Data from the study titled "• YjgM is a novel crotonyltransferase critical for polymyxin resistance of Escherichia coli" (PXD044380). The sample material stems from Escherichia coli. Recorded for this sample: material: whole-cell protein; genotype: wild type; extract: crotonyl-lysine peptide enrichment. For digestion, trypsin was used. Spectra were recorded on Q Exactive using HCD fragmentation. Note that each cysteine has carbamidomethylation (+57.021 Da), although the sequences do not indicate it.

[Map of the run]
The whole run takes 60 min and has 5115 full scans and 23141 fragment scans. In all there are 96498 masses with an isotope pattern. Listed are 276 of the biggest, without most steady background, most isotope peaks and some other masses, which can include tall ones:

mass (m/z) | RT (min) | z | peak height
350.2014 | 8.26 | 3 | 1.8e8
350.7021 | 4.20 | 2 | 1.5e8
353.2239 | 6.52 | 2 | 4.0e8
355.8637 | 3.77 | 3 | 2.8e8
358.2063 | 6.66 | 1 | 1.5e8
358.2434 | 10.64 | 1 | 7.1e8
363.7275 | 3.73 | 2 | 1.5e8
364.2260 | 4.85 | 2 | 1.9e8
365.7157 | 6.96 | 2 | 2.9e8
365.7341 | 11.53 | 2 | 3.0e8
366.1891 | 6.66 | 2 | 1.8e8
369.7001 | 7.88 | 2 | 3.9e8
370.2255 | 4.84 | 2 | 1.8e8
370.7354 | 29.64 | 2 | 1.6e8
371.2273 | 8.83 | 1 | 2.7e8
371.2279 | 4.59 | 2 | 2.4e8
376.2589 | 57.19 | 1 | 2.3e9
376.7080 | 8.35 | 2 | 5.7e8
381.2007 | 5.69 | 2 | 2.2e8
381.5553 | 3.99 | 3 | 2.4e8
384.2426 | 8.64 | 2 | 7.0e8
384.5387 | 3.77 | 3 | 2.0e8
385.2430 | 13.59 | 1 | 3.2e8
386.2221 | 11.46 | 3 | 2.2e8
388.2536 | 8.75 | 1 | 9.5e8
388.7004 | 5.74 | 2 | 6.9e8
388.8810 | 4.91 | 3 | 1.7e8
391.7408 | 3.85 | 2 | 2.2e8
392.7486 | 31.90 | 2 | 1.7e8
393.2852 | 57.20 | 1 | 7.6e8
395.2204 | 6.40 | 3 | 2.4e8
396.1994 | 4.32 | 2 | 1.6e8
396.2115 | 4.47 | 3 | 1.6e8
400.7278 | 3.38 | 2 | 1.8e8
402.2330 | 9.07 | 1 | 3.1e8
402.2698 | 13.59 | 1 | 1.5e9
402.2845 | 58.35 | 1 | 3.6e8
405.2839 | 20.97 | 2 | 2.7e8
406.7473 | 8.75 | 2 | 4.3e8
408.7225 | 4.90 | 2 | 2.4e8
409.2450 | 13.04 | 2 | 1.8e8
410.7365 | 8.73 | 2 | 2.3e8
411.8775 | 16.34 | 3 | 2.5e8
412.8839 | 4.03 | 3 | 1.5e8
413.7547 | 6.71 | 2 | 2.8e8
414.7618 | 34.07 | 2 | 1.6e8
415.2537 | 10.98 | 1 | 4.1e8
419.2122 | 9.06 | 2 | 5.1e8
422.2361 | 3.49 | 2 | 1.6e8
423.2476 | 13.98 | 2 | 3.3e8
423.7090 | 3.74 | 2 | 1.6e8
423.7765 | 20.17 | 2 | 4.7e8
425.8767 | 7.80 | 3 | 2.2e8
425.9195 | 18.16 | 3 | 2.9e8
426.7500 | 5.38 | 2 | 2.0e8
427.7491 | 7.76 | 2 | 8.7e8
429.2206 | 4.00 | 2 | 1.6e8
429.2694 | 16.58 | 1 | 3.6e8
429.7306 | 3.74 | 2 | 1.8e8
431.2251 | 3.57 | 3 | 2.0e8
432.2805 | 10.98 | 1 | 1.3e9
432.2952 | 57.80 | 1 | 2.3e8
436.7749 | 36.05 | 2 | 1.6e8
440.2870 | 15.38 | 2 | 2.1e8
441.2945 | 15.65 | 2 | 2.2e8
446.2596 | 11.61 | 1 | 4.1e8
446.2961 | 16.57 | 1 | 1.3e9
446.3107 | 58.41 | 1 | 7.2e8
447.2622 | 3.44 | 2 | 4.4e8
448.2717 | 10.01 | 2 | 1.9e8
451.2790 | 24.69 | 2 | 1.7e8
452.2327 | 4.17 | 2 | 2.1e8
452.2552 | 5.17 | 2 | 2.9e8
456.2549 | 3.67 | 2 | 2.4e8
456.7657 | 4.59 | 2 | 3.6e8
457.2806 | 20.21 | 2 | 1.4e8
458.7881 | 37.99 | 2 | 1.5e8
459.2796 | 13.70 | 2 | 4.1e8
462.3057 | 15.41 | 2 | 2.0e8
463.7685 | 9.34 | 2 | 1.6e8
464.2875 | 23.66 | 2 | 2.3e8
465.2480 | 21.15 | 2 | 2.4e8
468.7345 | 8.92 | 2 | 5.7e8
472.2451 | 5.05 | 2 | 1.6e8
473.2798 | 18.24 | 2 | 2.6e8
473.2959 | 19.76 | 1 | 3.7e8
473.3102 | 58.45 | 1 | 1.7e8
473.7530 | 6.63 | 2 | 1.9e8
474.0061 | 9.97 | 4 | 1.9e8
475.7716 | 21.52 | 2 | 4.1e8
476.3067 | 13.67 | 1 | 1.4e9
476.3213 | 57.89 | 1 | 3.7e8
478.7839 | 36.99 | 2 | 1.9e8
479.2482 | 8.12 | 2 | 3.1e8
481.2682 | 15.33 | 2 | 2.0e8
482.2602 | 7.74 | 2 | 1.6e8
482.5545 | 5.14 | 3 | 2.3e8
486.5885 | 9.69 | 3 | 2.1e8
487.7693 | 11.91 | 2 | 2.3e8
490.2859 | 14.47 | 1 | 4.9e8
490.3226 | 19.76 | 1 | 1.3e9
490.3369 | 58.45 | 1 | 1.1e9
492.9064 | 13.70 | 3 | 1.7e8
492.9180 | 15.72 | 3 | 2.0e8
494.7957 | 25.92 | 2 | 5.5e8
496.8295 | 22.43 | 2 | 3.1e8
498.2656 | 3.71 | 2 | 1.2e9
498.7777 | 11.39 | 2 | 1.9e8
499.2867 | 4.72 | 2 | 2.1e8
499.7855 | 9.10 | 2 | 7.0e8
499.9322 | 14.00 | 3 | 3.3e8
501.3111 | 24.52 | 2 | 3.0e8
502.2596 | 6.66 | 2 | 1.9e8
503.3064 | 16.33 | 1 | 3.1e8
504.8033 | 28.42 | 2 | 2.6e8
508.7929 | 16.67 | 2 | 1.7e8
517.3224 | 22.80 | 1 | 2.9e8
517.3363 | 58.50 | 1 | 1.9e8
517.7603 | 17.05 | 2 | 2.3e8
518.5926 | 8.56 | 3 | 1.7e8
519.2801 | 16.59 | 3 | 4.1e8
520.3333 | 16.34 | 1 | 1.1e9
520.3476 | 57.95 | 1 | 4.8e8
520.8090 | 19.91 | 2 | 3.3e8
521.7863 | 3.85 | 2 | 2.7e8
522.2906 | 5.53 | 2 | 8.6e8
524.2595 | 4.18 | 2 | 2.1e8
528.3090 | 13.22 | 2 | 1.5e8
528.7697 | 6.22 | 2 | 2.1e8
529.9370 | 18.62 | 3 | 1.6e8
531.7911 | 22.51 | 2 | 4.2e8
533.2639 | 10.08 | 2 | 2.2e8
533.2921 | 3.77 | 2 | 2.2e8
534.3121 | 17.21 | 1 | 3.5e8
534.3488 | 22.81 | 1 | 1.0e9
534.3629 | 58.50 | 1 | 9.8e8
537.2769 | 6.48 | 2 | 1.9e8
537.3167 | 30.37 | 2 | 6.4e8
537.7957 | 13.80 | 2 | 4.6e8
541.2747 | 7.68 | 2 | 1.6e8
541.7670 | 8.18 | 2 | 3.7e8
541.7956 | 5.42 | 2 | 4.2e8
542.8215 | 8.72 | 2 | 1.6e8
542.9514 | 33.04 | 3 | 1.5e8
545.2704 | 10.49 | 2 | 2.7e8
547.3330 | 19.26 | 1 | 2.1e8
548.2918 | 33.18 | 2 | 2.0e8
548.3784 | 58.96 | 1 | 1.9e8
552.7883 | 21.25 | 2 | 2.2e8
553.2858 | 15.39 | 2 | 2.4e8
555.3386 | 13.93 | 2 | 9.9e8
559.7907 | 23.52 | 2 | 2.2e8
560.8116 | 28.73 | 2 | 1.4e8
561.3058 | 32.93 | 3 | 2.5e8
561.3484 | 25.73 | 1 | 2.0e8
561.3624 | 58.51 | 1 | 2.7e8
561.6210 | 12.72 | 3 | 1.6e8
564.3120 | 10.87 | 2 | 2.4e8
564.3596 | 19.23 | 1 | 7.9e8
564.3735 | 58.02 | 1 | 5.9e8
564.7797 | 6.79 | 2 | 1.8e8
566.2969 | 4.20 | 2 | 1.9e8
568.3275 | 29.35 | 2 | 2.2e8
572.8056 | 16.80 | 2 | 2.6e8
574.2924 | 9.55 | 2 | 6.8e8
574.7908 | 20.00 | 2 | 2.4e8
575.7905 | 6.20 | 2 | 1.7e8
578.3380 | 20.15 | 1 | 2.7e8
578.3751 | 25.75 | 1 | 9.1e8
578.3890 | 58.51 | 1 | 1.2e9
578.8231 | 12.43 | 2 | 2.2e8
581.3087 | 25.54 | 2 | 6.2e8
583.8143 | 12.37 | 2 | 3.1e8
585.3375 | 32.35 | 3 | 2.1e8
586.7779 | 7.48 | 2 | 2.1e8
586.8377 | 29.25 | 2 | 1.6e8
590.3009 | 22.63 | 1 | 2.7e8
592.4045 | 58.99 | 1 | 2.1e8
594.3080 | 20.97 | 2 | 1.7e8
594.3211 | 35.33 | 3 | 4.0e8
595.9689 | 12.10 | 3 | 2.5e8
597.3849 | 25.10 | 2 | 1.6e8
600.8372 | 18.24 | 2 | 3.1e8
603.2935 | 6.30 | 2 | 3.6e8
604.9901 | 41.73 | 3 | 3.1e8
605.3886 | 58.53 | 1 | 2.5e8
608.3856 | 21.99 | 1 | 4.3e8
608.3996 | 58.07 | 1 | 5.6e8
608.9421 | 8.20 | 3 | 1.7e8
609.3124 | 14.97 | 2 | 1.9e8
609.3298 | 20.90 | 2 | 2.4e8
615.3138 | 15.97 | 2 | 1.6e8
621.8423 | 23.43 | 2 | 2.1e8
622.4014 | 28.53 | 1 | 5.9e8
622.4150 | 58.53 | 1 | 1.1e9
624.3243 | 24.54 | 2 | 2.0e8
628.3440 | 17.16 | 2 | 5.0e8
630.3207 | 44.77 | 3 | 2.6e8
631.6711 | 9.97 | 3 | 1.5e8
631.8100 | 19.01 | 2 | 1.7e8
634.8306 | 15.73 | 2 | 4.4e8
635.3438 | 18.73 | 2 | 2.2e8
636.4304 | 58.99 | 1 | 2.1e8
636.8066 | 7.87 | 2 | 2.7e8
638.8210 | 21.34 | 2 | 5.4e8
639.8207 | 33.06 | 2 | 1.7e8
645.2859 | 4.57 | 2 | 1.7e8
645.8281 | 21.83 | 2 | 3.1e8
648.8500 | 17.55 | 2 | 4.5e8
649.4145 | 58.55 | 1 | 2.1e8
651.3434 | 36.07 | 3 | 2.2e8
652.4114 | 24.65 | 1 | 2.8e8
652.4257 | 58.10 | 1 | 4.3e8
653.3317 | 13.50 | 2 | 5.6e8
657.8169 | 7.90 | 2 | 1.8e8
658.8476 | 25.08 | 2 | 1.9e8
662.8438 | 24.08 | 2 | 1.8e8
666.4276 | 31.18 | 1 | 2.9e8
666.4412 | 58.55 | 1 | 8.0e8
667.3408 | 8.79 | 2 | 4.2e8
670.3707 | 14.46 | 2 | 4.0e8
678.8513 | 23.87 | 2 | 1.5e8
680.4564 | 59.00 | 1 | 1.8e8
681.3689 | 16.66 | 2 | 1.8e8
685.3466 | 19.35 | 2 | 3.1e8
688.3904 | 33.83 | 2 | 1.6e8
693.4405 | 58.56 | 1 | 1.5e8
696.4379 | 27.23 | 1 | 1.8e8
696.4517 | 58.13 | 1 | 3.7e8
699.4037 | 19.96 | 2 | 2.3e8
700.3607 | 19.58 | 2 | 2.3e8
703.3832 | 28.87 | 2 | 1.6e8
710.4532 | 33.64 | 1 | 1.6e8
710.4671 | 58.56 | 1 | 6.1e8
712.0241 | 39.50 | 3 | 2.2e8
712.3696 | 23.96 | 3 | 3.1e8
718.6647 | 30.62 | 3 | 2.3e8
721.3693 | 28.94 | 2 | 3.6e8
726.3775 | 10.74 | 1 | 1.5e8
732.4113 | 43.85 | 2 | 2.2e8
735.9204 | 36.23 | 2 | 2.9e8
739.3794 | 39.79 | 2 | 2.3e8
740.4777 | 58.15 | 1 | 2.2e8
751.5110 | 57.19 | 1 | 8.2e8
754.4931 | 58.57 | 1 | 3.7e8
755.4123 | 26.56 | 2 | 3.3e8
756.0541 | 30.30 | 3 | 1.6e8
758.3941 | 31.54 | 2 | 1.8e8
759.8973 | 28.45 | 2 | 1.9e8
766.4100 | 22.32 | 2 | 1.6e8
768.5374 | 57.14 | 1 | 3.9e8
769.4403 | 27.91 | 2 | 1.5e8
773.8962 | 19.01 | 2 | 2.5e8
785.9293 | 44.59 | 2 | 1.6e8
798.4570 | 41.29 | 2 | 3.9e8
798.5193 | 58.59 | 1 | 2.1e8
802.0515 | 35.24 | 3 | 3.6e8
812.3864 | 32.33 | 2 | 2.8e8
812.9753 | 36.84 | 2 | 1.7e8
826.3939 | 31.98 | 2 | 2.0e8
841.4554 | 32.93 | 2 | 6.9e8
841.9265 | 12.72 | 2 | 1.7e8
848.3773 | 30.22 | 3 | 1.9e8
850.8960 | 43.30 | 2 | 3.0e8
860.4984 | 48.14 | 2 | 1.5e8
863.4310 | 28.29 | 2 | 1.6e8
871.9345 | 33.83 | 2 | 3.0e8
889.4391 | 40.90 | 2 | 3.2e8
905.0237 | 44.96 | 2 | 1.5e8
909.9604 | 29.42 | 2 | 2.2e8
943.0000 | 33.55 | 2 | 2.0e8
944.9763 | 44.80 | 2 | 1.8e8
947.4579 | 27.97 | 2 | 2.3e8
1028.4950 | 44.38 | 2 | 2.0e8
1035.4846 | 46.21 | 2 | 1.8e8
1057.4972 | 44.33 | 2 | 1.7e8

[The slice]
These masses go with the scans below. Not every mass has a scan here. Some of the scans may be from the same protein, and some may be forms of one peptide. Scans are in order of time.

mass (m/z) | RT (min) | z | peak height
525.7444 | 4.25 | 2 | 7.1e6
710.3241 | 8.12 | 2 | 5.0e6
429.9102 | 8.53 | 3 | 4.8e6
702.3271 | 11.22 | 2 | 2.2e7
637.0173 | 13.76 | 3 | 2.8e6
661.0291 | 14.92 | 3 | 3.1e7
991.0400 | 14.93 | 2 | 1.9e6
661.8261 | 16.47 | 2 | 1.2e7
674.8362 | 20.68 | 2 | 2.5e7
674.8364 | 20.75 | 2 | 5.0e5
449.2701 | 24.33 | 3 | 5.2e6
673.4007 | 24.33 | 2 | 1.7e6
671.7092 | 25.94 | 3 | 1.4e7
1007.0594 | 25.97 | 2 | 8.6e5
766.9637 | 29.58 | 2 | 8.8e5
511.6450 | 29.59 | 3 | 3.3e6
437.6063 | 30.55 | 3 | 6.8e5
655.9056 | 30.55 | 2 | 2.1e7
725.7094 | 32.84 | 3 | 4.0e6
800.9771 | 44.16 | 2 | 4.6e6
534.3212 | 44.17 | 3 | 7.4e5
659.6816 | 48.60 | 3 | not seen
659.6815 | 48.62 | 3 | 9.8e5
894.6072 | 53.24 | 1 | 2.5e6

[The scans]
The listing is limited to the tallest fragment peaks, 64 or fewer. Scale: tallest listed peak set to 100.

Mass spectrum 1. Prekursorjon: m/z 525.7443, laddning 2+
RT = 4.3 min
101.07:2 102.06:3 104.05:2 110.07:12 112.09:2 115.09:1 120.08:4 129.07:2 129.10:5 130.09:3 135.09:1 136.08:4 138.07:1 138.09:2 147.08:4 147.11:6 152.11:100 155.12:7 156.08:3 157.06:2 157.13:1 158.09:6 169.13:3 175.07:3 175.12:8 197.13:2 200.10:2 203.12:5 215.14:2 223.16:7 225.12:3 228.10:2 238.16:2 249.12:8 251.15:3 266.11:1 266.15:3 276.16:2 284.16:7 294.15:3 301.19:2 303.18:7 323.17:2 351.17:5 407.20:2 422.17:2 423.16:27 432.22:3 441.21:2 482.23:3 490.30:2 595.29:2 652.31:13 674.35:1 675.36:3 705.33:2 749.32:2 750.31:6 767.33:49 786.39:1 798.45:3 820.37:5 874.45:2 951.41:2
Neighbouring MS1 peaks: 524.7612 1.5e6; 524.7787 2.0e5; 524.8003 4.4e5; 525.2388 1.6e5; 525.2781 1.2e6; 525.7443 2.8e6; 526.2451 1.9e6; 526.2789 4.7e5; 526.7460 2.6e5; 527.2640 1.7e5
What it could be:
1. VMDSNDLEK	good
Annotation: 147.11: y1, 276.16: y2, 705.33: y6, 820.37: y7, 951.41: y8, 129.10: y1-H2O, 130.09: y1-NH3, 203.12: a2, 102.06: Imm-E, 104.05: Imm-M

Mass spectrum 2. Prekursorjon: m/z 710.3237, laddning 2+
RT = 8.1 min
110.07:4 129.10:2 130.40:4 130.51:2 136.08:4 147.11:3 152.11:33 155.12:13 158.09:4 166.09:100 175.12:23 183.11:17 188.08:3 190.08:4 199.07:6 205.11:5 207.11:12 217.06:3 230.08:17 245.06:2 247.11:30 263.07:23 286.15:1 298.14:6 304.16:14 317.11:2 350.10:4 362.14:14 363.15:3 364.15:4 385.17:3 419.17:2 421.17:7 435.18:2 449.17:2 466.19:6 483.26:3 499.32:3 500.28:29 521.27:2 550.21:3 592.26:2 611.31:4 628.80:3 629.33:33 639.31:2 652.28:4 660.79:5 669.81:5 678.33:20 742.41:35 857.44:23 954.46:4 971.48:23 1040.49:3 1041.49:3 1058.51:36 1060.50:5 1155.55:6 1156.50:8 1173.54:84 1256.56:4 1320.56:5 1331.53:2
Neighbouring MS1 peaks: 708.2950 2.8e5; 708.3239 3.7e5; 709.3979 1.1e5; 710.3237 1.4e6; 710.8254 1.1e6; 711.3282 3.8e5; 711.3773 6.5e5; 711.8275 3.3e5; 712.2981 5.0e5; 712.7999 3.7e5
What it could be:
1. VM(ox)DSNDLEK(cr)ER	firm
Annotation: 175.12: y1, 304.16: y2, 500.28: y3, 629.33: y4, 742.41: y5, 857.44: y6, 971.48: y7, 1058.51: y8, 1173.54: y9, 660.79: y10(2+), 247.11: b2, 362.14: b3, 449.17: b4, 158.09: y1-NH3, 286.15: y2-H2O, 483.26: y3-NH3, 611.31: y4-H2O, 954.46: y7-NH3, 1041.49: y8-NH3, 1156.50: y9-NH3, 628.80: y10-CH4SO(2+), 652.28: y10-NH3(2+), 183.11: b2-CH4SO, 298.14: b3-CH4SO, 385.17: b4-CH4SO, 678.33: parent-CH4SO(2+), 263.07: internal M(ox)D, 317.11: internal DSN, 350.10: internal M(ox)DS

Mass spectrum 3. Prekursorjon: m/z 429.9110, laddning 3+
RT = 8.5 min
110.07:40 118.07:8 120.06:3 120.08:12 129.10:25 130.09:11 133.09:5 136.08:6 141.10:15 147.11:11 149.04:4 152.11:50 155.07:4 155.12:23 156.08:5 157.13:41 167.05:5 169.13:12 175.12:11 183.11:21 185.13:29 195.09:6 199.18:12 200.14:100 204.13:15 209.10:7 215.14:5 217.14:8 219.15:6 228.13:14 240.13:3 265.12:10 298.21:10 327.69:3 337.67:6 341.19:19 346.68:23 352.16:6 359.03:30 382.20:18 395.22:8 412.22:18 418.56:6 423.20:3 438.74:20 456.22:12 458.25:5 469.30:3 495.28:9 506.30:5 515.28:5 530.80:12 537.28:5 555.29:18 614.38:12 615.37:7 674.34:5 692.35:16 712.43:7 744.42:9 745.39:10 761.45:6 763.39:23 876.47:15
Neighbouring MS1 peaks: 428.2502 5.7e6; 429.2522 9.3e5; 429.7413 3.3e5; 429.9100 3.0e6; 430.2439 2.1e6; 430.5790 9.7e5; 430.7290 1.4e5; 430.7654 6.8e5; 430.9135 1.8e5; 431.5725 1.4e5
What it could be:
1. NIAIIAHVDHGK	firm
Annotation: 147.11: y1, 204.13: y2, 341.19: y3, 456.22: y4, 555.29: y5, 692.35: y6, 346.68: y6(2+), 763.39: y7, 382.20: y7(2+), 876.47: y8, 438.74: y8(2+), 495.28: y9(2+), 530.80: y10(2+), 228.13: b2, 129.10: y1-H2O, 130.09: y1-NH3, 537.28: y5-H2O, 674.34: y6-H2O, 337.67: y6-H2O(2+), 200.14: a2, 157.13: internal IA-CO, 185.13: internal IA, 195.09: internal HG, 209.10: internal AH, 298.21: internal IAI, 352.16: internal HVD, 423.20: internal AHVD, 110.07: Imm-H

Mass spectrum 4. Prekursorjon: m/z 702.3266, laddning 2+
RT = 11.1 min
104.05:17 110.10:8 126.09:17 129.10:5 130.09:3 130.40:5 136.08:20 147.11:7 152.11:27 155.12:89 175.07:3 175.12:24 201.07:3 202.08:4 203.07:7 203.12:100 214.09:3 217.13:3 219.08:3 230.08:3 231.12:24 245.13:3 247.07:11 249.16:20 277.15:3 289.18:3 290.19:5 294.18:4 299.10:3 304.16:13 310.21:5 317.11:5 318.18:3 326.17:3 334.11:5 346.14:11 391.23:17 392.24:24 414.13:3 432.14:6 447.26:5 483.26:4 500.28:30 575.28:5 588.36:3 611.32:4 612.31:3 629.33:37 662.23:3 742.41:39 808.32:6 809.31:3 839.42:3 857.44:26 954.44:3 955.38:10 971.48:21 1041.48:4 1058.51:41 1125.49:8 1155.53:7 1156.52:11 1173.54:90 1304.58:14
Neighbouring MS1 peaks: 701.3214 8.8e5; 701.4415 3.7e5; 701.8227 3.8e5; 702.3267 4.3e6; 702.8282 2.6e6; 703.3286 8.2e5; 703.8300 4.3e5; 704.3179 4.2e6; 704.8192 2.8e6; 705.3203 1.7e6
Relative to scan 2, the neutral mass is about 15.99 Da lighter. The peaks in common include scan 2's y2, y3, y4, y5, y6, y7, y8 and y9. Moved by the same mass: that scan's b2 to 231.12, b3 to 346.14.
What it could be:
1. VMDSNDLEK(cr)ER	firm
Annotation: 175.12: y1, 304.16: y2, 500.28: y3, 629.33: y4, 742.41: y5, 857.44: y6, 971.48: y7, 1058.51: y8, 1173.54: y9, 1304.58: y10, 231.12: b2, 346.14: b3, 483.26: y3-NH3, 611.32: y4-H2O, 839.42: y6-H2O, 1041.48: y8-NH3, 1155.53: y9-H2O, 1156.52: y9-NH3, 203.12: a2, 175.07: internal DS-CO, 202.08: internal SN, 203.07: internal DS, 219.08: internal MD-CO, 230.08: internal ND, 247.07: internal MD, 299.10: internal DSN-H2O, 317.11: internal DSN, 326.17: internal EK(cr), 334.11: internal MDS, 432.14: internal DSND, 104.05: Imm-M

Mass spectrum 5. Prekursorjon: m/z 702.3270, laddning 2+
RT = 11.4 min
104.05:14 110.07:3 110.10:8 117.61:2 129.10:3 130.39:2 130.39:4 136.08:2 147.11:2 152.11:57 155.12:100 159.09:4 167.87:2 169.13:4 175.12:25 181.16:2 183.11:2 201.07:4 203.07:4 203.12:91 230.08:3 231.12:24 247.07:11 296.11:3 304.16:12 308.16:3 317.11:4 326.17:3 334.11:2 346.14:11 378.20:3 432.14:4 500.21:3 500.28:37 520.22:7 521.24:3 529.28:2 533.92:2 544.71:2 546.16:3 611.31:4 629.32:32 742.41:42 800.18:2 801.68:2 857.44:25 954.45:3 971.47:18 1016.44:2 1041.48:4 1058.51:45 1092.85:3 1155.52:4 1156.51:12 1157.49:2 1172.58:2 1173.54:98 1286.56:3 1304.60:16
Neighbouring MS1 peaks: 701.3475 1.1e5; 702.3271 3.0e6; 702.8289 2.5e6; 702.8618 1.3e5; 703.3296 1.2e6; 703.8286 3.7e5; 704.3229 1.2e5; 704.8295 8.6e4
Same precursor as scan 4 and at about the same time. Recurring here: that scan's y2, y3, y4, y5, y6, y7, y8 and y9.
What it could be:
1. VMDSNDLEK(cr)ER	firm
Annotation: 175.12: y1, 304.16: y2, 500.28: y3, 629.32: y4, 742.41: y5, 857.44: y6, 971.47: y7, 1058.51: y8, 1173.54: y9, 231.12: b2, 346.14: b3, 611.31: y4-H2O, 954.45: y7-NH3, 1041.48: y8-NH3, 1156.51: y9-NH3, 1286.56: y10-H2O, 203.12: a2, 203.07: internal DS, 230.08: internal ND, 247.07: internal MD, 308.16: internal EK(cr)-H2O, 317.11: internal DSN, 326.17: internal EK(cr), 334.11: internal MDS, 432.14: internal DSND, 104.05: Imm-M

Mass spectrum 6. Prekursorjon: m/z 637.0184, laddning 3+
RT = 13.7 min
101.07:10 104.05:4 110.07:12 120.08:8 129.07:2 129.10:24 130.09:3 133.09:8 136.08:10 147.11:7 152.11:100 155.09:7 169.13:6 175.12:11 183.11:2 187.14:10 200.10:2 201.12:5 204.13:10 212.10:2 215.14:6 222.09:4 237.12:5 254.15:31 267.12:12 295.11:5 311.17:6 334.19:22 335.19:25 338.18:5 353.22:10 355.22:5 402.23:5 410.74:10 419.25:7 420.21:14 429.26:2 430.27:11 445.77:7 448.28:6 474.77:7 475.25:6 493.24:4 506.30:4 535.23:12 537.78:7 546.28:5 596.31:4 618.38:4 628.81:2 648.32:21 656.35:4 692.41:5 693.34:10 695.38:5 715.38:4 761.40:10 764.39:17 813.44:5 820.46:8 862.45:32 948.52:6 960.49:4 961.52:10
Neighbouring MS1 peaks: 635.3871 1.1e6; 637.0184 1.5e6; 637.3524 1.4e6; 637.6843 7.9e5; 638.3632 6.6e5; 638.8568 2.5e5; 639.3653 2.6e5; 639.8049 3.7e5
What it could be:
1. GK(cr)VKPNQQVTIIDSEGK	firm
Annotation: 147.11: y1, 204.13: y2, 420.21: y4, 535.23: y5, 648.32: y6, 761.40: y7, 862.45: y8, 961.52: y9, 254.15: b2, 353.22: b3, 692.41: b6, 820.46: b7, 410.74: b7(2+), 948.52: b8, 474.77: b8(2+), 129.10: y1-H2O, 130.09: y1-NH3, 237.12: b2-NH3, 402.23: b7-NH3(2+), 101.07: Imm-Q

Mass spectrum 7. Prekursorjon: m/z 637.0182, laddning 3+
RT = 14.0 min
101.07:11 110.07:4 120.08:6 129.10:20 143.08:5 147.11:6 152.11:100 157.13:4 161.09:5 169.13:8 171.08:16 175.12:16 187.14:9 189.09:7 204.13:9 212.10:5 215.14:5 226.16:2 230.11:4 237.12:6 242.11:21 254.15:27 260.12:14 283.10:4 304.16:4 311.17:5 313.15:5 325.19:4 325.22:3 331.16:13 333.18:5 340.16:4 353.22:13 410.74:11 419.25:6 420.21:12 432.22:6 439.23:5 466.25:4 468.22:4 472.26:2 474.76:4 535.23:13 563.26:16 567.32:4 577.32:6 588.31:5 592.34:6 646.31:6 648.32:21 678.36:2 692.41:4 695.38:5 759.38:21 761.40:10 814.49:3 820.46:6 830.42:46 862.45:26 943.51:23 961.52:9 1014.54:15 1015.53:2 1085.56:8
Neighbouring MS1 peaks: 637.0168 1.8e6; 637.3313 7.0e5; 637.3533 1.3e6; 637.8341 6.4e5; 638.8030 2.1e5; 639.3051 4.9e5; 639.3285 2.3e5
The same precursor as scan 6 and at about the same time. Shared peaks include scan 6's y1, y2, y4, y5, y6, y7, y8 and y9.
What it could be:
1. GK(cr)VKPNQQVTIIDSEGK	firm
Annotation: 147.11: y1, 204.13: y2, 333.18: y3, 420.21: y4, 535.23: y5, 648.32: y6, 761.40: y7, 862.45: y8, 961.52: y9, 254.15: b2, 353.22: b3, 692.41: b6, 820.46: b7, 410.74: b7(2+), 474.76: b8(2+), 129.10: y1-H2O, 943.51: y9-H2O, 472.26: y9-H2O(2+), 237.12: b2-NH3, 466.25: b8-NH3(2+), 226.16: a2, 325.22: a3, 340.16: internal PNQ, 468.22: internal PNQQ, 101.07: Imm-Q

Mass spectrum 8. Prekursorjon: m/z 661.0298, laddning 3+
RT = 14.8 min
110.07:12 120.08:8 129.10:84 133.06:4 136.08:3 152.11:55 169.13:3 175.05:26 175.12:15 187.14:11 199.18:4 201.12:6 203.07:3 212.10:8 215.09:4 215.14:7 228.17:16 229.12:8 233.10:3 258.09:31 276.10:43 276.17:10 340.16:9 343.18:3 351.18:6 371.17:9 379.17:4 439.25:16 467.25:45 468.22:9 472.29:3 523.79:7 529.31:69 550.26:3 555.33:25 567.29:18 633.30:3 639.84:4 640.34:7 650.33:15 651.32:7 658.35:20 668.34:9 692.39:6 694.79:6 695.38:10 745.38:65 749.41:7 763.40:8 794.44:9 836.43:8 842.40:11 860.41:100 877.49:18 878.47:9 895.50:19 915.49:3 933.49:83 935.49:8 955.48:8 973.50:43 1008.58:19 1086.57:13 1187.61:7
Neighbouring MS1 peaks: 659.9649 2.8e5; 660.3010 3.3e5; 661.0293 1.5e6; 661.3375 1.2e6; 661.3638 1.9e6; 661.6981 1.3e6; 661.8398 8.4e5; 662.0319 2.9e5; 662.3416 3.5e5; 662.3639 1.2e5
What it could be:
1. VKPNQQVTIIDSEGK(cr)TR	firm
Annotation: 175.12: y1, 276.17: y2, 472.29: y3, 529.31: y4, 658.35: y5, 745.38: y6, 860.41: y7, 973.50: y8, 1086.57: y9, 1187.61: y10, 228.17: b2, 695.38: b6, 794.44: b7, 895.50: b8, 1008.58: b9, 640.34: y5-H2O, 842.40: y7-H2O, 955.48: y8-H2O, 763.40: y13-NH3(2+), 877.49: b8-H2O, 878.47: b8-NH3, 439.25: b8-H2O(2+), 187.14: internal TI-CO, 201.12: internal VT, 203.07: internal DS, 212.10: internal PN, 215.14: internal TI, 229.12: internal ID, 340.16: internal PNQ, 468.22: internal PNQQ, 567.29: internal PNQQV, 668.34: internal PNQQVT

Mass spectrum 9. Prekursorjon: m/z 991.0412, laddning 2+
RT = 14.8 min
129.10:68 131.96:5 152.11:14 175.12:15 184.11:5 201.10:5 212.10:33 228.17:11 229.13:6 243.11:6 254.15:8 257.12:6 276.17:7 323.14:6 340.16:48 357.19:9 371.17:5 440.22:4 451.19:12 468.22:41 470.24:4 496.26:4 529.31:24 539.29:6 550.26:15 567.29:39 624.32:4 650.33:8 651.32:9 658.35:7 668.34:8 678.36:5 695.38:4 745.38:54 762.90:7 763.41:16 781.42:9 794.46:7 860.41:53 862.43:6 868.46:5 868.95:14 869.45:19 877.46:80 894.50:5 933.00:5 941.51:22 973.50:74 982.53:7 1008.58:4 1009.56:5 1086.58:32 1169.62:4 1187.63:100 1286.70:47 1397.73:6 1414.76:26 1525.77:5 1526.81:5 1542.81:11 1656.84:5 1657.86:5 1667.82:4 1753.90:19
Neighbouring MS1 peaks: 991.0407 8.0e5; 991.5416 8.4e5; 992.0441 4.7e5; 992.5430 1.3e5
The same neutral mass as scan 8, in a different charge state and at about the same time. Recurring here: scan 8's y2, y4, y5, y6, y7, y8, y9 and y10.
What it could be:
1. VKPNQQVTIIDSEGK(cr)TR	firm
Annotation: 175.12: y1, 276.17: y2, 529.31: y4, 658.35: y5, 745.38: y6, 860.41: y7, 973.50: y8, 1086.58: y9, 1187.63: y10, 1286.70: y11, 1414.76: y12, 1542.81: y13, 1656.84: y14, 1753.90: y15, 877.46: y15(2+), 941.51: y16(2+), 228.17: b2, 695.38: b6, 1008.58: b9, 1169.62: y10-H2O, 1397.73: y12-NH3, 762.90: y13-H2O(2+), 868.46: y15-H2O(2+), 868.95: y15-NH3(2+), 933.00: y16-NH3(2+), 678.36: b6-NH3, 982.53: parent-NH3(2+), 184.11: internal PN-CO, 212.10: internal PN, 229.13: internal QQ-CO, 243.11: internal NQ, 254.15: internal GK(cr), 257.12: internal QQ, 340.16: internal PNQ, 371.17: internal NQQ, 468.22: internal PNQQ, 470.24: internal NQQV, 567.29: internal PNQQV, 668.34: internal PNQQVT, 869.45: y15-NH3(2+) M+1, 1657.86: y14 M+1

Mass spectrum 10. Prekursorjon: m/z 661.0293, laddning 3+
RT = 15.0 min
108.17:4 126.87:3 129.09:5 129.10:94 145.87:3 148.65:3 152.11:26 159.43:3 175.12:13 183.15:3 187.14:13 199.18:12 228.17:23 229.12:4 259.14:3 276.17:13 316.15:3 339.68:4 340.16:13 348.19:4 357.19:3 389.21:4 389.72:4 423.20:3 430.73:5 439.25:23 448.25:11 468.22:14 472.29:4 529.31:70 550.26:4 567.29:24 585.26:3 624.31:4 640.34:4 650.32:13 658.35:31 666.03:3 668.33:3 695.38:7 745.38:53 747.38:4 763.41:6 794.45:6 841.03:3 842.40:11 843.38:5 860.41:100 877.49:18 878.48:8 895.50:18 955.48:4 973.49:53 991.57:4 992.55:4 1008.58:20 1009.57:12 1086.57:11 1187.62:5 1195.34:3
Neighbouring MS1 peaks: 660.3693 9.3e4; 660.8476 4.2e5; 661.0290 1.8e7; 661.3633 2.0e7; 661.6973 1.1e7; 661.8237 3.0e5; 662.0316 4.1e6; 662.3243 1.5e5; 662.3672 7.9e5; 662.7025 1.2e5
The same precursor as scan 8 and at about the same time. Recurring here: scan 8's y3, y4, y5, y6, y7, y8, y9 and y10.
What it could be:
1. VKPNQQVTIIDSEGK(cr)TR	firm
Annotation: 175.12: y1, 276.17: y2, 472.29: y3, 529.31: y4, 658.35: y5, 745.38: y6, 860.41: y7, 973.49: y8, 1086.57: y9, 1187.62: y10, 228.17: b2, 695.38: b6, 348.19: b6(2+), 794.45: b7, 895.50: b8, 448.25: b8(2+), 1008.58: b9, 259.14: y2-NH3, 640.34: y5-H2O, 842.40: y7-H2O, 843.38: y7-NH3, 955.48: y8-H2O, 339.68: b6-NH3(2+), 389.21: b7-NH3(2+), 877.49: b8-H2O, 878.48: b8-NH3, 439.25: b8-H2O(2+), 991.57: b9-NH3, 229.12: internal ID, 316.15: internal IDS, 340.16: internal PNQ, 468.22: internal PNQQ, 567.29: internal PNQQV, 668.33: internal PNQQVT

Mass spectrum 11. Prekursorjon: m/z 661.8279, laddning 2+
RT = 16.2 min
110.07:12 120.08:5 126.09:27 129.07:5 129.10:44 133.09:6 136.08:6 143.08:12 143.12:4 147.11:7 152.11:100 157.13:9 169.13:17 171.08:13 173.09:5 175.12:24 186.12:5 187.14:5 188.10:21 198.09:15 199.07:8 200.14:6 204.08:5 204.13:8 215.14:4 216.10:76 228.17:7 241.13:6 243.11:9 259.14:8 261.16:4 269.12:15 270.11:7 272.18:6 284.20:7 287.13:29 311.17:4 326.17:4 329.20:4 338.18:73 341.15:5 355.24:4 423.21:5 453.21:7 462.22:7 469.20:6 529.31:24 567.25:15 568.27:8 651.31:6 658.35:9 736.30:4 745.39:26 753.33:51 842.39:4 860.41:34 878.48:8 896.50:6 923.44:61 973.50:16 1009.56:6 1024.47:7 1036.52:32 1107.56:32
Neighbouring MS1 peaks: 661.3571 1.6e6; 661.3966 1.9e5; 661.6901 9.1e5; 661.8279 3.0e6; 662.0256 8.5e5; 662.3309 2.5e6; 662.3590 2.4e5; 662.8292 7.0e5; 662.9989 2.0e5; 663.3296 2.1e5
What it could be:
1. NTAIK(ac)WNDYR	good
Annotation: 175.12: y1, 338.18: y2, 453.21: y3, 567.25: y4, 753.33: y5, 923.44: y6, 462.22: y6(2+), 1036.52: y7, 1107.56: y8, 216.10: b2, 287.13: b3, 736.30: y5-NH3, 198.09: b2-H2O, 199.07: b2-NH3, 269.12: b3-H2O, 270.11: b3-NH3, 188.10: a2, 259.14: a3, 173.09: internal TA, 284.20: internal IK(ac), 355.24: internal AIK(ac), 126.09: Imm-K(ac)-NH3, 136.08: Imm-Y, 143.12: Imm-K(ac)

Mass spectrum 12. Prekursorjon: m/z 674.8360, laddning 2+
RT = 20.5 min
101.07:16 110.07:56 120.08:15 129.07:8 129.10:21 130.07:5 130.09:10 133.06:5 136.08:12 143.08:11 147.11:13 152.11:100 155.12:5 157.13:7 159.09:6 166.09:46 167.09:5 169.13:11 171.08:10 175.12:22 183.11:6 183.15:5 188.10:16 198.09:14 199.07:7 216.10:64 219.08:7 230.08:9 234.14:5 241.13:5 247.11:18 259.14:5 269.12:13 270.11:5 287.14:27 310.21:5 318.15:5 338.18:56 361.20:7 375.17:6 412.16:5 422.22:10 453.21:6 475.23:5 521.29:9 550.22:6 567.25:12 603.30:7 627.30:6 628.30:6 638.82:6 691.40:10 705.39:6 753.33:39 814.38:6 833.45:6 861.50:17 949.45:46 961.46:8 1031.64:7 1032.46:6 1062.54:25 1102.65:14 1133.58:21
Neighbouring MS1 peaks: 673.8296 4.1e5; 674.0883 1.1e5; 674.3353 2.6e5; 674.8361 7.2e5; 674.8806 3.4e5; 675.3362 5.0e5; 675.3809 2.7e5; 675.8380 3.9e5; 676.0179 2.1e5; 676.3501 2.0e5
Against scan 11, this peptide measures about 26.02 Da heavier. Shared peaks include scan 11's b2, b3, y1, y2, y3 and y5. Shifted by that mass, divided by the ion's charge: that scan's y6 to 949.45, y6(2+) to 475.23, y7 to 1062.54, y8 to 1133.58.
What it could be:
1. NTAIK(cr)WNDYR	firm
Annotation: 175.12: y1, 338.18: y2, 453.21: y3, 753.33: y5, 949.45: y6, 475.23: y6(2+), 1062.54: y7, 1133.58: y8, 216.10: b2, 287.14: b3, 550.22: y4-NH3, 198.09: b2-H2O, 199.07: b2-NH3, 269.12: b3-H2O, 270.11: b3-NH3, 188.10: a2, 259.14: a3, 310.21: internal IK(cr), 136.08: Imm-Y, 159.09: Imm-W

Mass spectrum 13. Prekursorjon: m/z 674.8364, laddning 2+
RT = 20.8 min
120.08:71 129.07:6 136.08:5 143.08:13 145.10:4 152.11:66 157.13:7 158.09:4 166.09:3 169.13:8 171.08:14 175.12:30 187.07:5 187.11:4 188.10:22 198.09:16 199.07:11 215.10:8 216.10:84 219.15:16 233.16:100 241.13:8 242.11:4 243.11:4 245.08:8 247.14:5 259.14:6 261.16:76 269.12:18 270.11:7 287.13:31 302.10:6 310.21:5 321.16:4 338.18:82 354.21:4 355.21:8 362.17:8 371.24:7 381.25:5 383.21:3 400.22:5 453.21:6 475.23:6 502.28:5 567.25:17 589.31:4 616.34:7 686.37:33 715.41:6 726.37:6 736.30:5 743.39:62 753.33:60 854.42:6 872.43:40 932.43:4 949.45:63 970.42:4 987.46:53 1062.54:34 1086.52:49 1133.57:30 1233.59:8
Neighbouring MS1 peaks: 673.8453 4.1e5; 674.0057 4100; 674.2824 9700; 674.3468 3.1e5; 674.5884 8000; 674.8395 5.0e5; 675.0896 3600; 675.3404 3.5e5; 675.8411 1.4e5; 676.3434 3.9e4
The same precursor as scan 12 and at about the same time. Shared peaks include that scan's y1, y2, y3, y5, y6, y6(2+), y7 and y8.
What it could be:
1. NTAIK(cr)WNDYR	firm
Annotation: 175.12: y1, 338.18: y2, 453.21: y3, 567.25: y4, 753.33: y5, 949.45: y6, 475.23: y6(2+), 1062.54: y7, 1133.57: y8, 216.10: b2, 287.13: b3, 400.22: b4, 158.09: y1-NH3, 321.16: y2-NH3, 736.30: y5-NH3, 932.43: y6-NH3, 198.09: b2-H2O, 199.07: b2-NH3, 269.12: b3-H2O, 270.11: b3-NH3, 188.10: a2, 259.14: a3, 310.21: internal IK(cr), 355.21: internal K(cr)W-CO, 381.25: internal AIK(cr), 383.21: internal K(cr)W, 136.08: Imm-Y

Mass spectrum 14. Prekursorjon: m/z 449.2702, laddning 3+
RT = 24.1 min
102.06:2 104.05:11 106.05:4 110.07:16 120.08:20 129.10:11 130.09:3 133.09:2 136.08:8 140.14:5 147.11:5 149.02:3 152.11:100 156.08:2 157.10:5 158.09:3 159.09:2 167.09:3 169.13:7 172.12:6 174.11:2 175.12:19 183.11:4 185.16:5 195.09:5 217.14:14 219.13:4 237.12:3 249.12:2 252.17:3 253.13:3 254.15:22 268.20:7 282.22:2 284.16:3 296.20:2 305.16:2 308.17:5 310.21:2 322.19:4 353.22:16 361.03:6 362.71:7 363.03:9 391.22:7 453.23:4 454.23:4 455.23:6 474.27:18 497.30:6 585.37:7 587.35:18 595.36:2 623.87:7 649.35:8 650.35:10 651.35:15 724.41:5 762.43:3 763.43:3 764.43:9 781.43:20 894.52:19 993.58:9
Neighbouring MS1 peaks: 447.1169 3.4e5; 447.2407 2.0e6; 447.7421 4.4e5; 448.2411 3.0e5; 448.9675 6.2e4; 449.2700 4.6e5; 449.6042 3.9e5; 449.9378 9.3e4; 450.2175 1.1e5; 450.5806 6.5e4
What it could be:
1. VGK(cr)VLGHLGLER	firm
Annotation: 175.12: y1, 474.27: y4, 587.35: y5, 724.41: y6, 362.71: y6(2+), 781.43: y7, 391.22: y7(2+), 894.52: y8, 993.58: y9, 497.30: y9(2+), 595.36: y10(2+), 623.87: y11(2+), 157.10: b2, 353.22: b3, 158.09: y1-NH3, 129.10: a2, 308.17: internal LGH, 102.06: Imm-E, 110.07: Imm-H

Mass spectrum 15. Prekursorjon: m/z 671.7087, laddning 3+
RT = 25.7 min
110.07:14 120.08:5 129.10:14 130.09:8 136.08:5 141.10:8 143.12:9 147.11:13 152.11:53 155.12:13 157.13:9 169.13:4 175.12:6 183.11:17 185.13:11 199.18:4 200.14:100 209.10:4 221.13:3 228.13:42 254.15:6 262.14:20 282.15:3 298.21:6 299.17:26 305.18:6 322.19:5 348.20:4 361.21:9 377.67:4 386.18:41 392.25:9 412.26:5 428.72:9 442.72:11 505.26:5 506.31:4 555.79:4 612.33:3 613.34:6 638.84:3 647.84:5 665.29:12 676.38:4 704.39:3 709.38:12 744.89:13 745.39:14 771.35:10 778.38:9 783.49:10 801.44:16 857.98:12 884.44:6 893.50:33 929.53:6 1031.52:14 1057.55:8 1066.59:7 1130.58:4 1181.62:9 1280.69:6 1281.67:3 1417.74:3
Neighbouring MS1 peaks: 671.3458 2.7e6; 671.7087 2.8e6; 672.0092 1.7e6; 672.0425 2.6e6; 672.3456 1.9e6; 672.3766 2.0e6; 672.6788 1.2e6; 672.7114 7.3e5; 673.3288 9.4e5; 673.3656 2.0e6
Compared with scan 3, this peptide measures about 725.39 Da heavier. Shared peaks include scan 3's b2 and y1. Moved by the same mass: that scan's y2 to 929.53 (y8 here), y3 to 1066.59 (y9 here), y4 to 1181.62 (y10 here), y5 to 1280.69 (y11 here), y6 to 1417.74 (y12 here).
What it could be:
1. NIAIIAHVDHGK(cr)TTLVDK	firm
Annotation: 147.11: y1, 262.14: y2, 361.21: y3, 676.38: y6, 929.53: y8, 1066.59: y9, 1181.62: y10, 1280.69: y11, 1417.74: y12, 709.38: y12(2+), 744.89: y13(2+), 801.44: y14(2+), 857.98: y15(2+), 893.50: y16(2+), 228.13: b2, 299.17: b3, 412.26: b4, 129.10: y1-H2O, 130.09: y1-NH3, 282.15: b3-NH3, 200.14: a2, 157.13: internal IA-CO, 185.13: internal IA, 209.10: internal AH, 254.15: internal GK(cr), 298.21: internal IAI, 322.19: internal IAH, 110.07: Imm-H, 745.39: y13(2+) M+1

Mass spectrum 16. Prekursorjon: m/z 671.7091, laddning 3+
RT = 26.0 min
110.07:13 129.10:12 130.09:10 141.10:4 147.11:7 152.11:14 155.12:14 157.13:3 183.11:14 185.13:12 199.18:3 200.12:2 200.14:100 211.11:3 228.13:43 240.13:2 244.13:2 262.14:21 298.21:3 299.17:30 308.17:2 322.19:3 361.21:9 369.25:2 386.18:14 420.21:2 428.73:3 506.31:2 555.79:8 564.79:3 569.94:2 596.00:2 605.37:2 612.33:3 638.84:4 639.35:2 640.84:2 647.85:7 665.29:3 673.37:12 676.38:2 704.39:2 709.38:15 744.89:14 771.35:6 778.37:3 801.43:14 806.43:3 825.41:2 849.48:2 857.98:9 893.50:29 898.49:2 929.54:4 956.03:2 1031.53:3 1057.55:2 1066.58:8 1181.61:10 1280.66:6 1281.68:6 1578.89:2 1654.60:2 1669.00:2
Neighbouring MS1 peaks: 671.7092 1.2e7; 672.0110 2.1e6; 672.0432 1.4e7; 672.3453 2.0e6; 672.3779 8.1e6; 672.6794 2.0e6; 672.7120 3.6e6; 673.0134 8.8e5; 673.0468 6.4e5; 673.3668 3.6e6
The same precursor as scan 15 and at about the same time. Recurring here: scan 15's y8, y9, y10, y12(2+), y13(2+), y14(2+), y15(2+) and y16(2+).
What it could be:
1. NIAIIAHVDHGK(cr)TTLVDK	firm
Annotation: 147.11: y1, 262.14: y2, 361.21: y3, 676.38: y6, 929.54: y8, 1066.58: y9, 1181.61: y10, 640.84: y11(2+), 709.38: y12(2+), 744.89: y13(2+), 801.43: y14(2+), 857.98: y15(2+), 893.50: y16(2+), 228.13: b2, 299.17: b3, 129.10: y1-H2O, 130.09: y1-NH3, 244.13: y2-H2O, 211.11: b2-NH3, 200.14: a2, 157.13: internal IA-CO, 185.13: internal IA, 298.21: internal IAI, 308.17: internal AHV, 322.19: internal IAH, 369.25: internal AIIA, 110.07: Imm-H

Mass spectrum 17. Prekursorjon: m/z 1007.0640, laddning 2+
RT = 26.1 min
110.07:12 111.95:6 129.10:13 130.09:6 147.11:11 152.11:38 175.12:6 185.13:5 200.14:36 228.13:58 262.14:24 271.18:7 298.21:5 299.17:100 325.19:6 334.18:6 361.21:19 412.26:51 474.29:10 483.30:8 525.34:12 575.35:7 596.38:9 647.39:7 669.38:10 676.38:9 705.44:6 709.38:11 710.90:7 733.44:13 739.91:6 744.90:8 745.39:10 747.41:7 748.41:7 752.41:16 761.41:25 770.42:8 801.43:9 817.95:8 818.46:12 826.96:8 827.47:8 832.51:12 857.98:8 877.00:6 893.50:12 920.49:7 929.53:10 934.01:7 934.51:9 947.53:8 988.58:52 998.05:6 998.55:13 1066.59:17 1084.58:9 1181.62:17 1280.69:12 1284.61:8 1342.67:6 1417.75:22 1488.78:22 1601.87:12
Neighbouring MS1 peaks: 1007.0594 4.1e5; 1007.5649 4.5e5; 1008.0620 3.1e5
Same neutral mass as scan 16, at another charge and at about the same time. The peaks in common include scan 16's y8, y9, y10, y12(2+), y13(2+), y14(2+), y15(2+) and y16(2+).
What it could be:
1. NIAIIAHVDHGK(cr)TTLVDK	firm
Annotation: 147.11: y1, 262.14: y2, 361.21: y3, 474.29: y4, 575.35: y5, 676.38: y6, 929.53: y8, 1066.59: y9, 1181.62: y10, 1280.69: y11, 1417.75: y12, 709.38: y12(2+), 1488.78: y13, 744.90: y13(2+), 1601.87: y14, 801.43: y14(2+), 857.98: y15(2+), 893.50: y16(2+), 228.13: b2, 299.17: b3, 412.26: b4, 525.34: b5, 596.38: b6, 733.44: b7, 832.51: b8, 947.53: b9, 1084.58: b10, 669.38: b12(2+), 770.42: b14(2+), 826.96: b15(2+), 934.01: b17(2+), 129.10: y1-H2O, 130.09: y1-NH3, 710.90: b13-H2O(2+), 761.41: b14-H2O(2+), 817.95: b15-H2O(2+), 818.46: b15-NH3(2+), 200.14: a2, 271.18: a3, 705.44: a7, 998.05: parent-H2O(2+), 998.55: parent-NH3(2+), 185.13: internal IA, 298.21: internal IAI, 110.07: Imm-H, 934.51: b17(2+) M+1

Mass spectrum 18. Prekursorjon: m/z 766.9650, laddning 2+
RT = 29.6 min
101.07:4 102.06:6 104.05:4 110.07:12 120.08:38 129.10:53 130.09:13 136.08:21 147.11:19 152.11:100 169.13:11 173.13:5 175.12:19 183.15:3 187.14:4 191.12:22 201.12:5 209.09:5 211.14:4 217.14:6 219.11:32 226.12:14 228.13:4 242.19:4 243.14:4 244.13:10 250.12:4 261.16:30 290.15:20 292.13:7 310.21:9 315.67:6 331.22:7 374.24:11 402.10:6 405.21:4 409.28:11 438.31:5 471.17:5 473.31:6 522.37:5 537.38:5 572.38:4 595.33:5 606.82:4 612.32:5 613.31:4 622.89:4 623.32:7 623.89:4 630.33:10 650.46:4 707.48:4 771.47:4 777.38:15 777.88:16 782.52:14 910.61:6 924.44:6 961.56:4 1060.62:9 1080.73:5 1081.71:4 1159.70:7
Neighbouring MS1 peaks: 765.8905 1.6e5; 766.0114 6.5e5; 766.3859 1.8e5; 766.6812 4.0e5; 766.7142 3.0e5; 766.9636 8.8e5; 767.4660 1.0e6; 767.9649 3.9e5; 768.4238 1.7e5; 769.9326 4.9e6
What it could be:
1. AFAYGLKPIVVINK	firm
Annotation: 147.11: y1, 261.16: y2, 374.24: y3, 473.31: y4, 572.38: y5, 782.52: y7, 910.61: y8, 219.11: b2, 290.15: b3, 623.32: b6, 961.56: b9, 1060.62: b10, 1159.70: b11, 129.10: y1-H2O, 130.09: y1-NH3, 243.14: y2-H2O, 244.13: y2-NH3, 191.12: a2, 595.33: a6, 292.13: internal AYG, 310.21: internal PIV, 405.21: internal AYGL, 409.28: internal PIVV, 438.31: internal KPIV, 522.37: internal PIVVI, 120.08: Imm-F, 136.08: Imm-Y

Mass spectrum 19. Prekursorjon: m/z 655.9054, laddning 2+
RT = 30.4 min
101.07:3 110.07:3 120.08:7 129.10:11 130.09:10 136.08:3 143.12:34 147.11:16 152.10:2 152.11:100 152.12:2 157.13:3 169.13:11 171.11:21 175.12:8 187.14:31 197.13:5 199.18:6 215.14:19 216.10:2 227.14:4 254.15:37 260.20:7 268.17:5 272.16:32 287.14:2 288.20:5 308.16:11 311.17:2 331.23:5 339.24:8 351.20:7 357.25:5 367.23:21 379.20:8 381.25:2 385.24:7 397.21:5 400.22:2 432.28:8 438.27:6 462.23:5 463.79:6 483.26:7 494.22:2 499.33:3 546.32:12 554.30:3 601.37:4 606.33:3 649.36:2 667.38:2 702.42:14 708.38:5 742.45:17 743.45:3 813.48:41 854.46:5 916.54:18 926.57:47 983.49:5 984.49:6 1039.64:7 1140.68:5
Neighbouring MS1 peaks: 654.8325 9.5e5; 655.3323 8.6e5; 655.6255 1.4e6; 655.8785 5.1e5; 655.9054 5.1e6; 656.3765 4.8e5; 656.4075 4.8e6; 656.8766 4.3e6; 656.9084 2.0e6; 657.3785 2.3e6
What it could be:
1. GITILAK(cr)NTAIK	firm
Annotation: 147.11: y1, 260.20: y2, 331.23: y3, 432.28: y4, 546.32: y5, 742.45: y6, 813.48: y7, 926.57: y8, 463.79: y8(2+), 171.11: b2, 272.16: b3, 385.24: b4, 129.10: y1-H2O, 130.09: y1-NH3, 254.15: b3-H2O, 367.23: b4-H2O, 143.12: a2, 357.25: a4, 187.14: internal IT-CO, 197.13: internal IT-H2O, 215.14: internal IT, 216.10: internal NT, 268.17: internal AK(cr), 287.14: internal NTA, 311.17: internal K(cr)N, 381.25: internal LAK(cr), 400.22: internal NTAI, 483.26: internal AK(cr)NT

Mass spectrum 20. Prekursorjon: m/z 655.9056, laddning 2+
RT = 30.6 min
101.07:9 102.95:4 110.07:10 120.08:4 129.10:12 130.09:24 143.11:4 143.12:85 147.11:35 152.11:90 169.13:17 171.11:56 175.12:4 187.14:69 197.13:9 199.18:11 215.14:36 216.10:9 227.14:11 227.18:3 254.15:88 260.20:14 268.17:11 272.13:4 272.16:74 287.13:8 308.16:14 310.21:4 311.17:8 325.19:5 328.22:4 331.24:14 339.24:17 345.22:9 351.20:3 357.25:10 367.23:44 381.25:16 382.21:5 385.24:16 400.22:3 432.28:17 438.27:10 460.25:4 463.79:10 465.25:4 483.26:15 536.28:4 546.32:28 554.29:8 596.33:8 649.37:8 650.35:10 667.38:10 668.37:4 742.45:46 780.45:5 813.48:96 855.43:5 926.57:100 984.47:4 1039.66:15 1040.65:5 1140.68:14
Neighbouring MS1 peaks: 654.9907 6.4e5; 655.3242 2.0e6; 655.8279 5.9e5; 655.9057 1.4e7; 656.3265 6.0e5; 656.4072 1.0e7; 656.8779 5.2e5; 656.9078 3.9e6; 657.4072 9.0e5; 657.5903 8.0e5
The same precursor as scan 19 and at about the same time. Shared peaks include that scan's y2, y3, y4, y5, y6, y7, y8 and y8(2+).
What it could be:
1. GITILAK(cr)NTAIK	firm
Annotation: 147.11: y1, 260.20: y2, 331.24: y3, 432.28: y4, 546.32: y5, 742.45: y6, 813.48: y7, 926.57: y8, 463.79: y8(2+), 1039.66: y9, 171.11: b2, 272.16: b3, 385.24: b4, 129.10: y1-H2O, 130.09: y1-NH3, 254.15: b3-H2O, 367.23: b4-H2O, 143.12: a2, 357.25: a4, 187.14: internal IT-CO, 197.13: internal IT-H2O, 199.18: internal IL-CO, 215.14: internal IT, 216.10: internal NT, 227.18: internal IL, 268.17: internal AK(cr), 287.13: internal NTA, 310.21: internal ITI-H2O, 311.17: internal K(cr)N, 328.22: internal ITI, 381.25: internal LAK(cr), 382.21: internal AK(cr)N, 400.22: internal NTAI

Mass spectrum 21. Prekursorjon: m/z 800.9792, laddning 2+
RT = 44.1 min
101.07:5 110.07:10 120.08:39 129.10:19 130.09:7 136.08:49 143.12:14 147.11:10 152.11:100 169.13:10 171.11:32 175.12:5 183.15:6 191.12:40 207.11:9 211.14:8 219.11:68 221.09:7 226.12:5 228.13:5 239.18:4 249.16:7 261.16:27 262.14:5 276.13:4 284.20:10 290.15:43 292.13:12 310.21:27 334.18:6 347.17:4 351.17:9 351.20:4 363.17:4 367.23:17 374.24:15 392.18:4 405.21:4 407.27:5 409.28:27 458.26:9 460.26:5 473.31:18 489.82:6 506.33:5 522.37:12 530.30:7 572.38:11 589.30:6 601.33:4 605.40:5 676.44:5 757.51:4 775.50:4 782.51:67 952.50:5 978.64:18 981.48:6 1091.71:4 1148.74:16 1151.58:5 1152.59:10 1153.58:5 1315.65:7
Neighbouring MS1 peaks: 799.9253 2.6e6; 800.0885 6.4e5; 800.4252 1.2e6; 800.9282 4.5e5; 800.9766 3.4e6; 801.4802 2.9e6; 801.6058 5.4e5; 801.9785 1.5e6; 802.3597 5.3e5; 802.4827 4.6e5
Relative to scan 18, this peptide measures about 68.03 Da heavier. Shared peaks include scan 18's b2, b3, y1, y2, y3, y4, y5 and y7. Shifted by that mass: that scan's y8 to 978.64.
What it could be:
1. AFAYGLK(cr)PIVVINK	firm
Annotation: 147.11: y1, 261.16: y2, 374.24: y3, 473.31: y4, 572.38: y5, 782.51: y7, 978.64: y8, 489.82: y8(2+), 1148.74: y10, 219.11: b2, 290.15: b3, 129.10: y1-H2O, 130.09: y1-NH3, 191.12: a2, 143.12: internal GL-CO, 171.11: internal GL, 183.15: internal PI-CO, 211.14: internal PI, 221.09: internal YG, 228.13: internal IN, 292.13: internal AYG, 310.21: internal LK(cr), 334.18: internal YGL, 367.23: internal GLK(cr), 405.21: internal AYGL, 407.27: internal LK(cr)P, 409.28: internal PIVV, 506.33: internal K(cr)PIV, 522.37: internal PIVVI, 530.30: internal YGLK(cr), 120.08: Imm-F, 136.08: Imm-Y

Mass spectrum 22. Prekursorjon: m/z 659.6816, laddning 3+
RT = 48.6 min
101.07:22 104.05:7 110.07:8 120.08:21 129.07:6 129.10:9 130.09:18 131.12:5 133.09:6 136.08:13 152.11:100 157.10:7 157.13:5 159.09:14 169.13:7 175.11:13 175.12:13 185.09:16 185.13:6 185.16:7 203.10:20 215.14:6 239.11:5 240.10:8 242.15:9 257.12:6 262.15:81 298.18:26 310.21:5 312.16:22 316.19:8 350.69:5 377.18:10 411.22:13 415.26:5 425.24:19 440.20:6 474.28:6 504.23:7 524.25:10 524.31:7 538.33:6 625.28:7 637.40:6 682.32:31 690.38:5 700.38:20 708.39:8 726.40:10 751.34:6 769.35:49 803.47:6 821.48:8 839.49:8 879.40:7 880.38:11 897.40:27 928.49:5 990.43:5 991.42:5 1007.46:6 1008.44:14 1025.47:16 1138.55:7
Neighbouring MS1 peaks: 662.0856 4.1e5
What it could be:
1. TTLVDK(cr)LLQQSGTFDSR	firm
Annotation: 175.12: y1, 262.15: y2, 377.18: y3, 524.25: y4, 682.32: y6, 769.35: y7, 897.40: y8, 1025.47: y9, 1138.55: y10, 203.10: b2, 316.19: b3, 415.26: b4, 726.40: b6, 839.49: b7, 751.34: y7-H2O, 879.40: y8-H2O, 880.38: y8-NH3, 440.20: y8-H2O(2+), 1007.46: y9-H2O, 1008.44: y9-NH3, 504.23: y9-H2O(2+), 185.09: b2-H2O, 298.18: b3-H2O, 708.39: b6-H2O, 821.48: b7-H2O, 175.11: a2, 215.14: internal TL, 242.15: internal LQ, 257.12: internal QQ, 310.21: internal K(cr)L, 312.16: internal DK(cr), 411.22: internal VDK(cr), 425.24: internal DK(cr)L, 524.31: internal LVDK(cr), 538.33: internal DK(cr)LL, 101.07: Imm-Q, 120.08: Imm-F

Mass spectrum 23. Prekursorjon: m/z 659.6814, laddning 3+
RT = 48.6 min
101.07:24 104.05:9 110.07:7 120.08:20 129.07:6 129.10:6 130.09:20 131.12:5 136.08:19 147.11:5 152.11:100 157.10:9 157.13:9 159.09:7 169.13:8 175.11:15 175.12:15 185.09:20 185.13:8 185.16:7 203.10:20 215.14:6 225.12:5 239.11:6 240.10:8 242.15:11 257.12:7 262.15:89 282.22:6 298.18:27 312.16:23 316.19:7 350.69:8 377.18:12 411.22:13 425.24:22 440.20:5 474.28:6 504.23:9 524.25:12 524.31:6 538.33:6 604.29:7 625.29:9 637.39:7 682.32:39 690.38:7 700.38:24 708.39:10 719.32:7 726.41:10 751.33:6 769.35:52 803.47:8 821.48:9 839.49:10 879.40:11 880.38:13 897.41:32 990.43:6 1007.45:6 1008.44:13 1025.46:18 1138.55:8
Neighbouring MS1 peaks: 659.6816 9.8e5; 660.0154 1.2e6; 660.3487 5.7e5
The same precursor as scan 22 and at about the same time. The peaks in common include scan 22's y2, y3, y4, y6, y7, y8, y9 and y10.
What it could be:
1. TTLVDK(cr)LLQQSGTFDSR	firm
Annotation: 175.12: y1, 262.15: y2, 377.18: y3, 524.25: y4, 682.32: y6, 769.35: y7, 897.41: y8, 1025.46: y9, 1138.55: y10, 203.10: b2, 316.19: b3, 726.41: b6, 839.49: b7, 751.33: y7-H2O, 879.40: y8-H2O, 880.38: y8-NH3, 440.20: y8-H2O(2+), 1007.45: y9-H2O, 1008.44: y9-NH3, 504.23: y9-H2O(2+), 185.09: b2-H2O, 298.18: b3-H2O, 708.39: b6-H2O, 821.48: b7-H2O, 175.11: a2, 215.14: internal TL, 242.15: internal LQ, 257.12: internal QQ, 312.16: internal DK(cr), 411.22: internal VDK(cr), 425.24: internal DK(cr)L, 524.31: internal LVDK(cr), 538.33: internal DK(cr)LL, 101.07: Imm-Q, 120.08: Imm-F

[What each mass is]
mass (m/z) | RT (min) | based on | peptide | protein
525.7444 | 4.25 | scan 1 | VMDSNDLEK | bipA
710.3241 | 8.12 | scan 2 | VM(ox)DSNDLEK(cr)ER | bipA
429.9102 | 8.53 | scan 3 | NIAIIAHVDHGK | bipA
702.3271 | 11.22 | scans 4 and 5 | VMDSNDLEK(cr)ER | bipA
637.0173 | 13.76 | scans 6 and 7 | GK(cr)VKPNQQVTIIDSEGK | bipA
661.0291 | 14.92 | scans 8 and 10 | VKPNQQVTIIDSEGK(cr)TR | bipA
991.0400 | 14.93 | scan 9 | VKPNQQVTIIDSEGK(cr)TR | bipA
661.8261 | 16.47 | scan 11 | NTAIK(ac)WNDYR | bipA
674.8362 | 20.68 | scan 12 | NTAIK(cr)WNDYR | bipA
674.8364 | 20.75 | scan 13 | NTAIK(cr)WNDYR | bipA
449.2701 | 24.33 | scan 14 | VGK(cr)VLGHLGLER | bipA
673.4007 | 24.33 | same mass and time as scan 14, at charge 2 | VGK(cr)VLGHLGLER | bipA
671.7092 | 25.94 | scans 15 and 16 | NIAIIAHVDHGK(cr)TTLVDK | bipA
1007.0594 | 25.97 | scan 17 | NIAIIAHVDHGK(cr)TTLVDK | bipA
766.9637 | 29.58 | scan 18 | AFAYGLKPIVVINK | bipA
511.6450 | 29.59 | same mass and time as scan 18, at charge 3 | AFAYGLKPIVVINK | bipA
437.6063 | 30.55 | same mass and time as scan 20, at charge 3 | GITILAK(cr)NTAIK | bipA
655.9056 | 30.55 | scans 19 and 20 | GITILAK(cr)NTAIK | bipA
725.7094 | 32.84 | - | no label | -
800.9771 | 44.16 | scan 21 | AFAYGLK(cr)PIVVINK | bipA
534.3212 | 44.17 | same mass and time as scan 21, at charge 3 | AFAYGLK(cr)PIVVINK | bipA
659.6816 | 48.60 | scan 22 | TTLVDK(cr)LLQQSGTFDSR | bipA
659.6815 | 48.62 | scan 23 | TTLVDK(cr)LLQQSGTFDSR | bipA
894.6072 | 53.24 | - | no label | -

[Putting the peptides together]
- Scans 1, 2, 3, 4, 5, 6, 7, 8, 9, 10, 11, 12, 13, 14, 15, 16, 17, 18, 19, 20, 21, 22 and 23: 11 peptides of Large ribosomal subunit assembly factor BipA (bipA, P0A3B3). These scans cover residues 7-35, 42-69, 116-129, 229-247 and 251-262 of its 607 residues.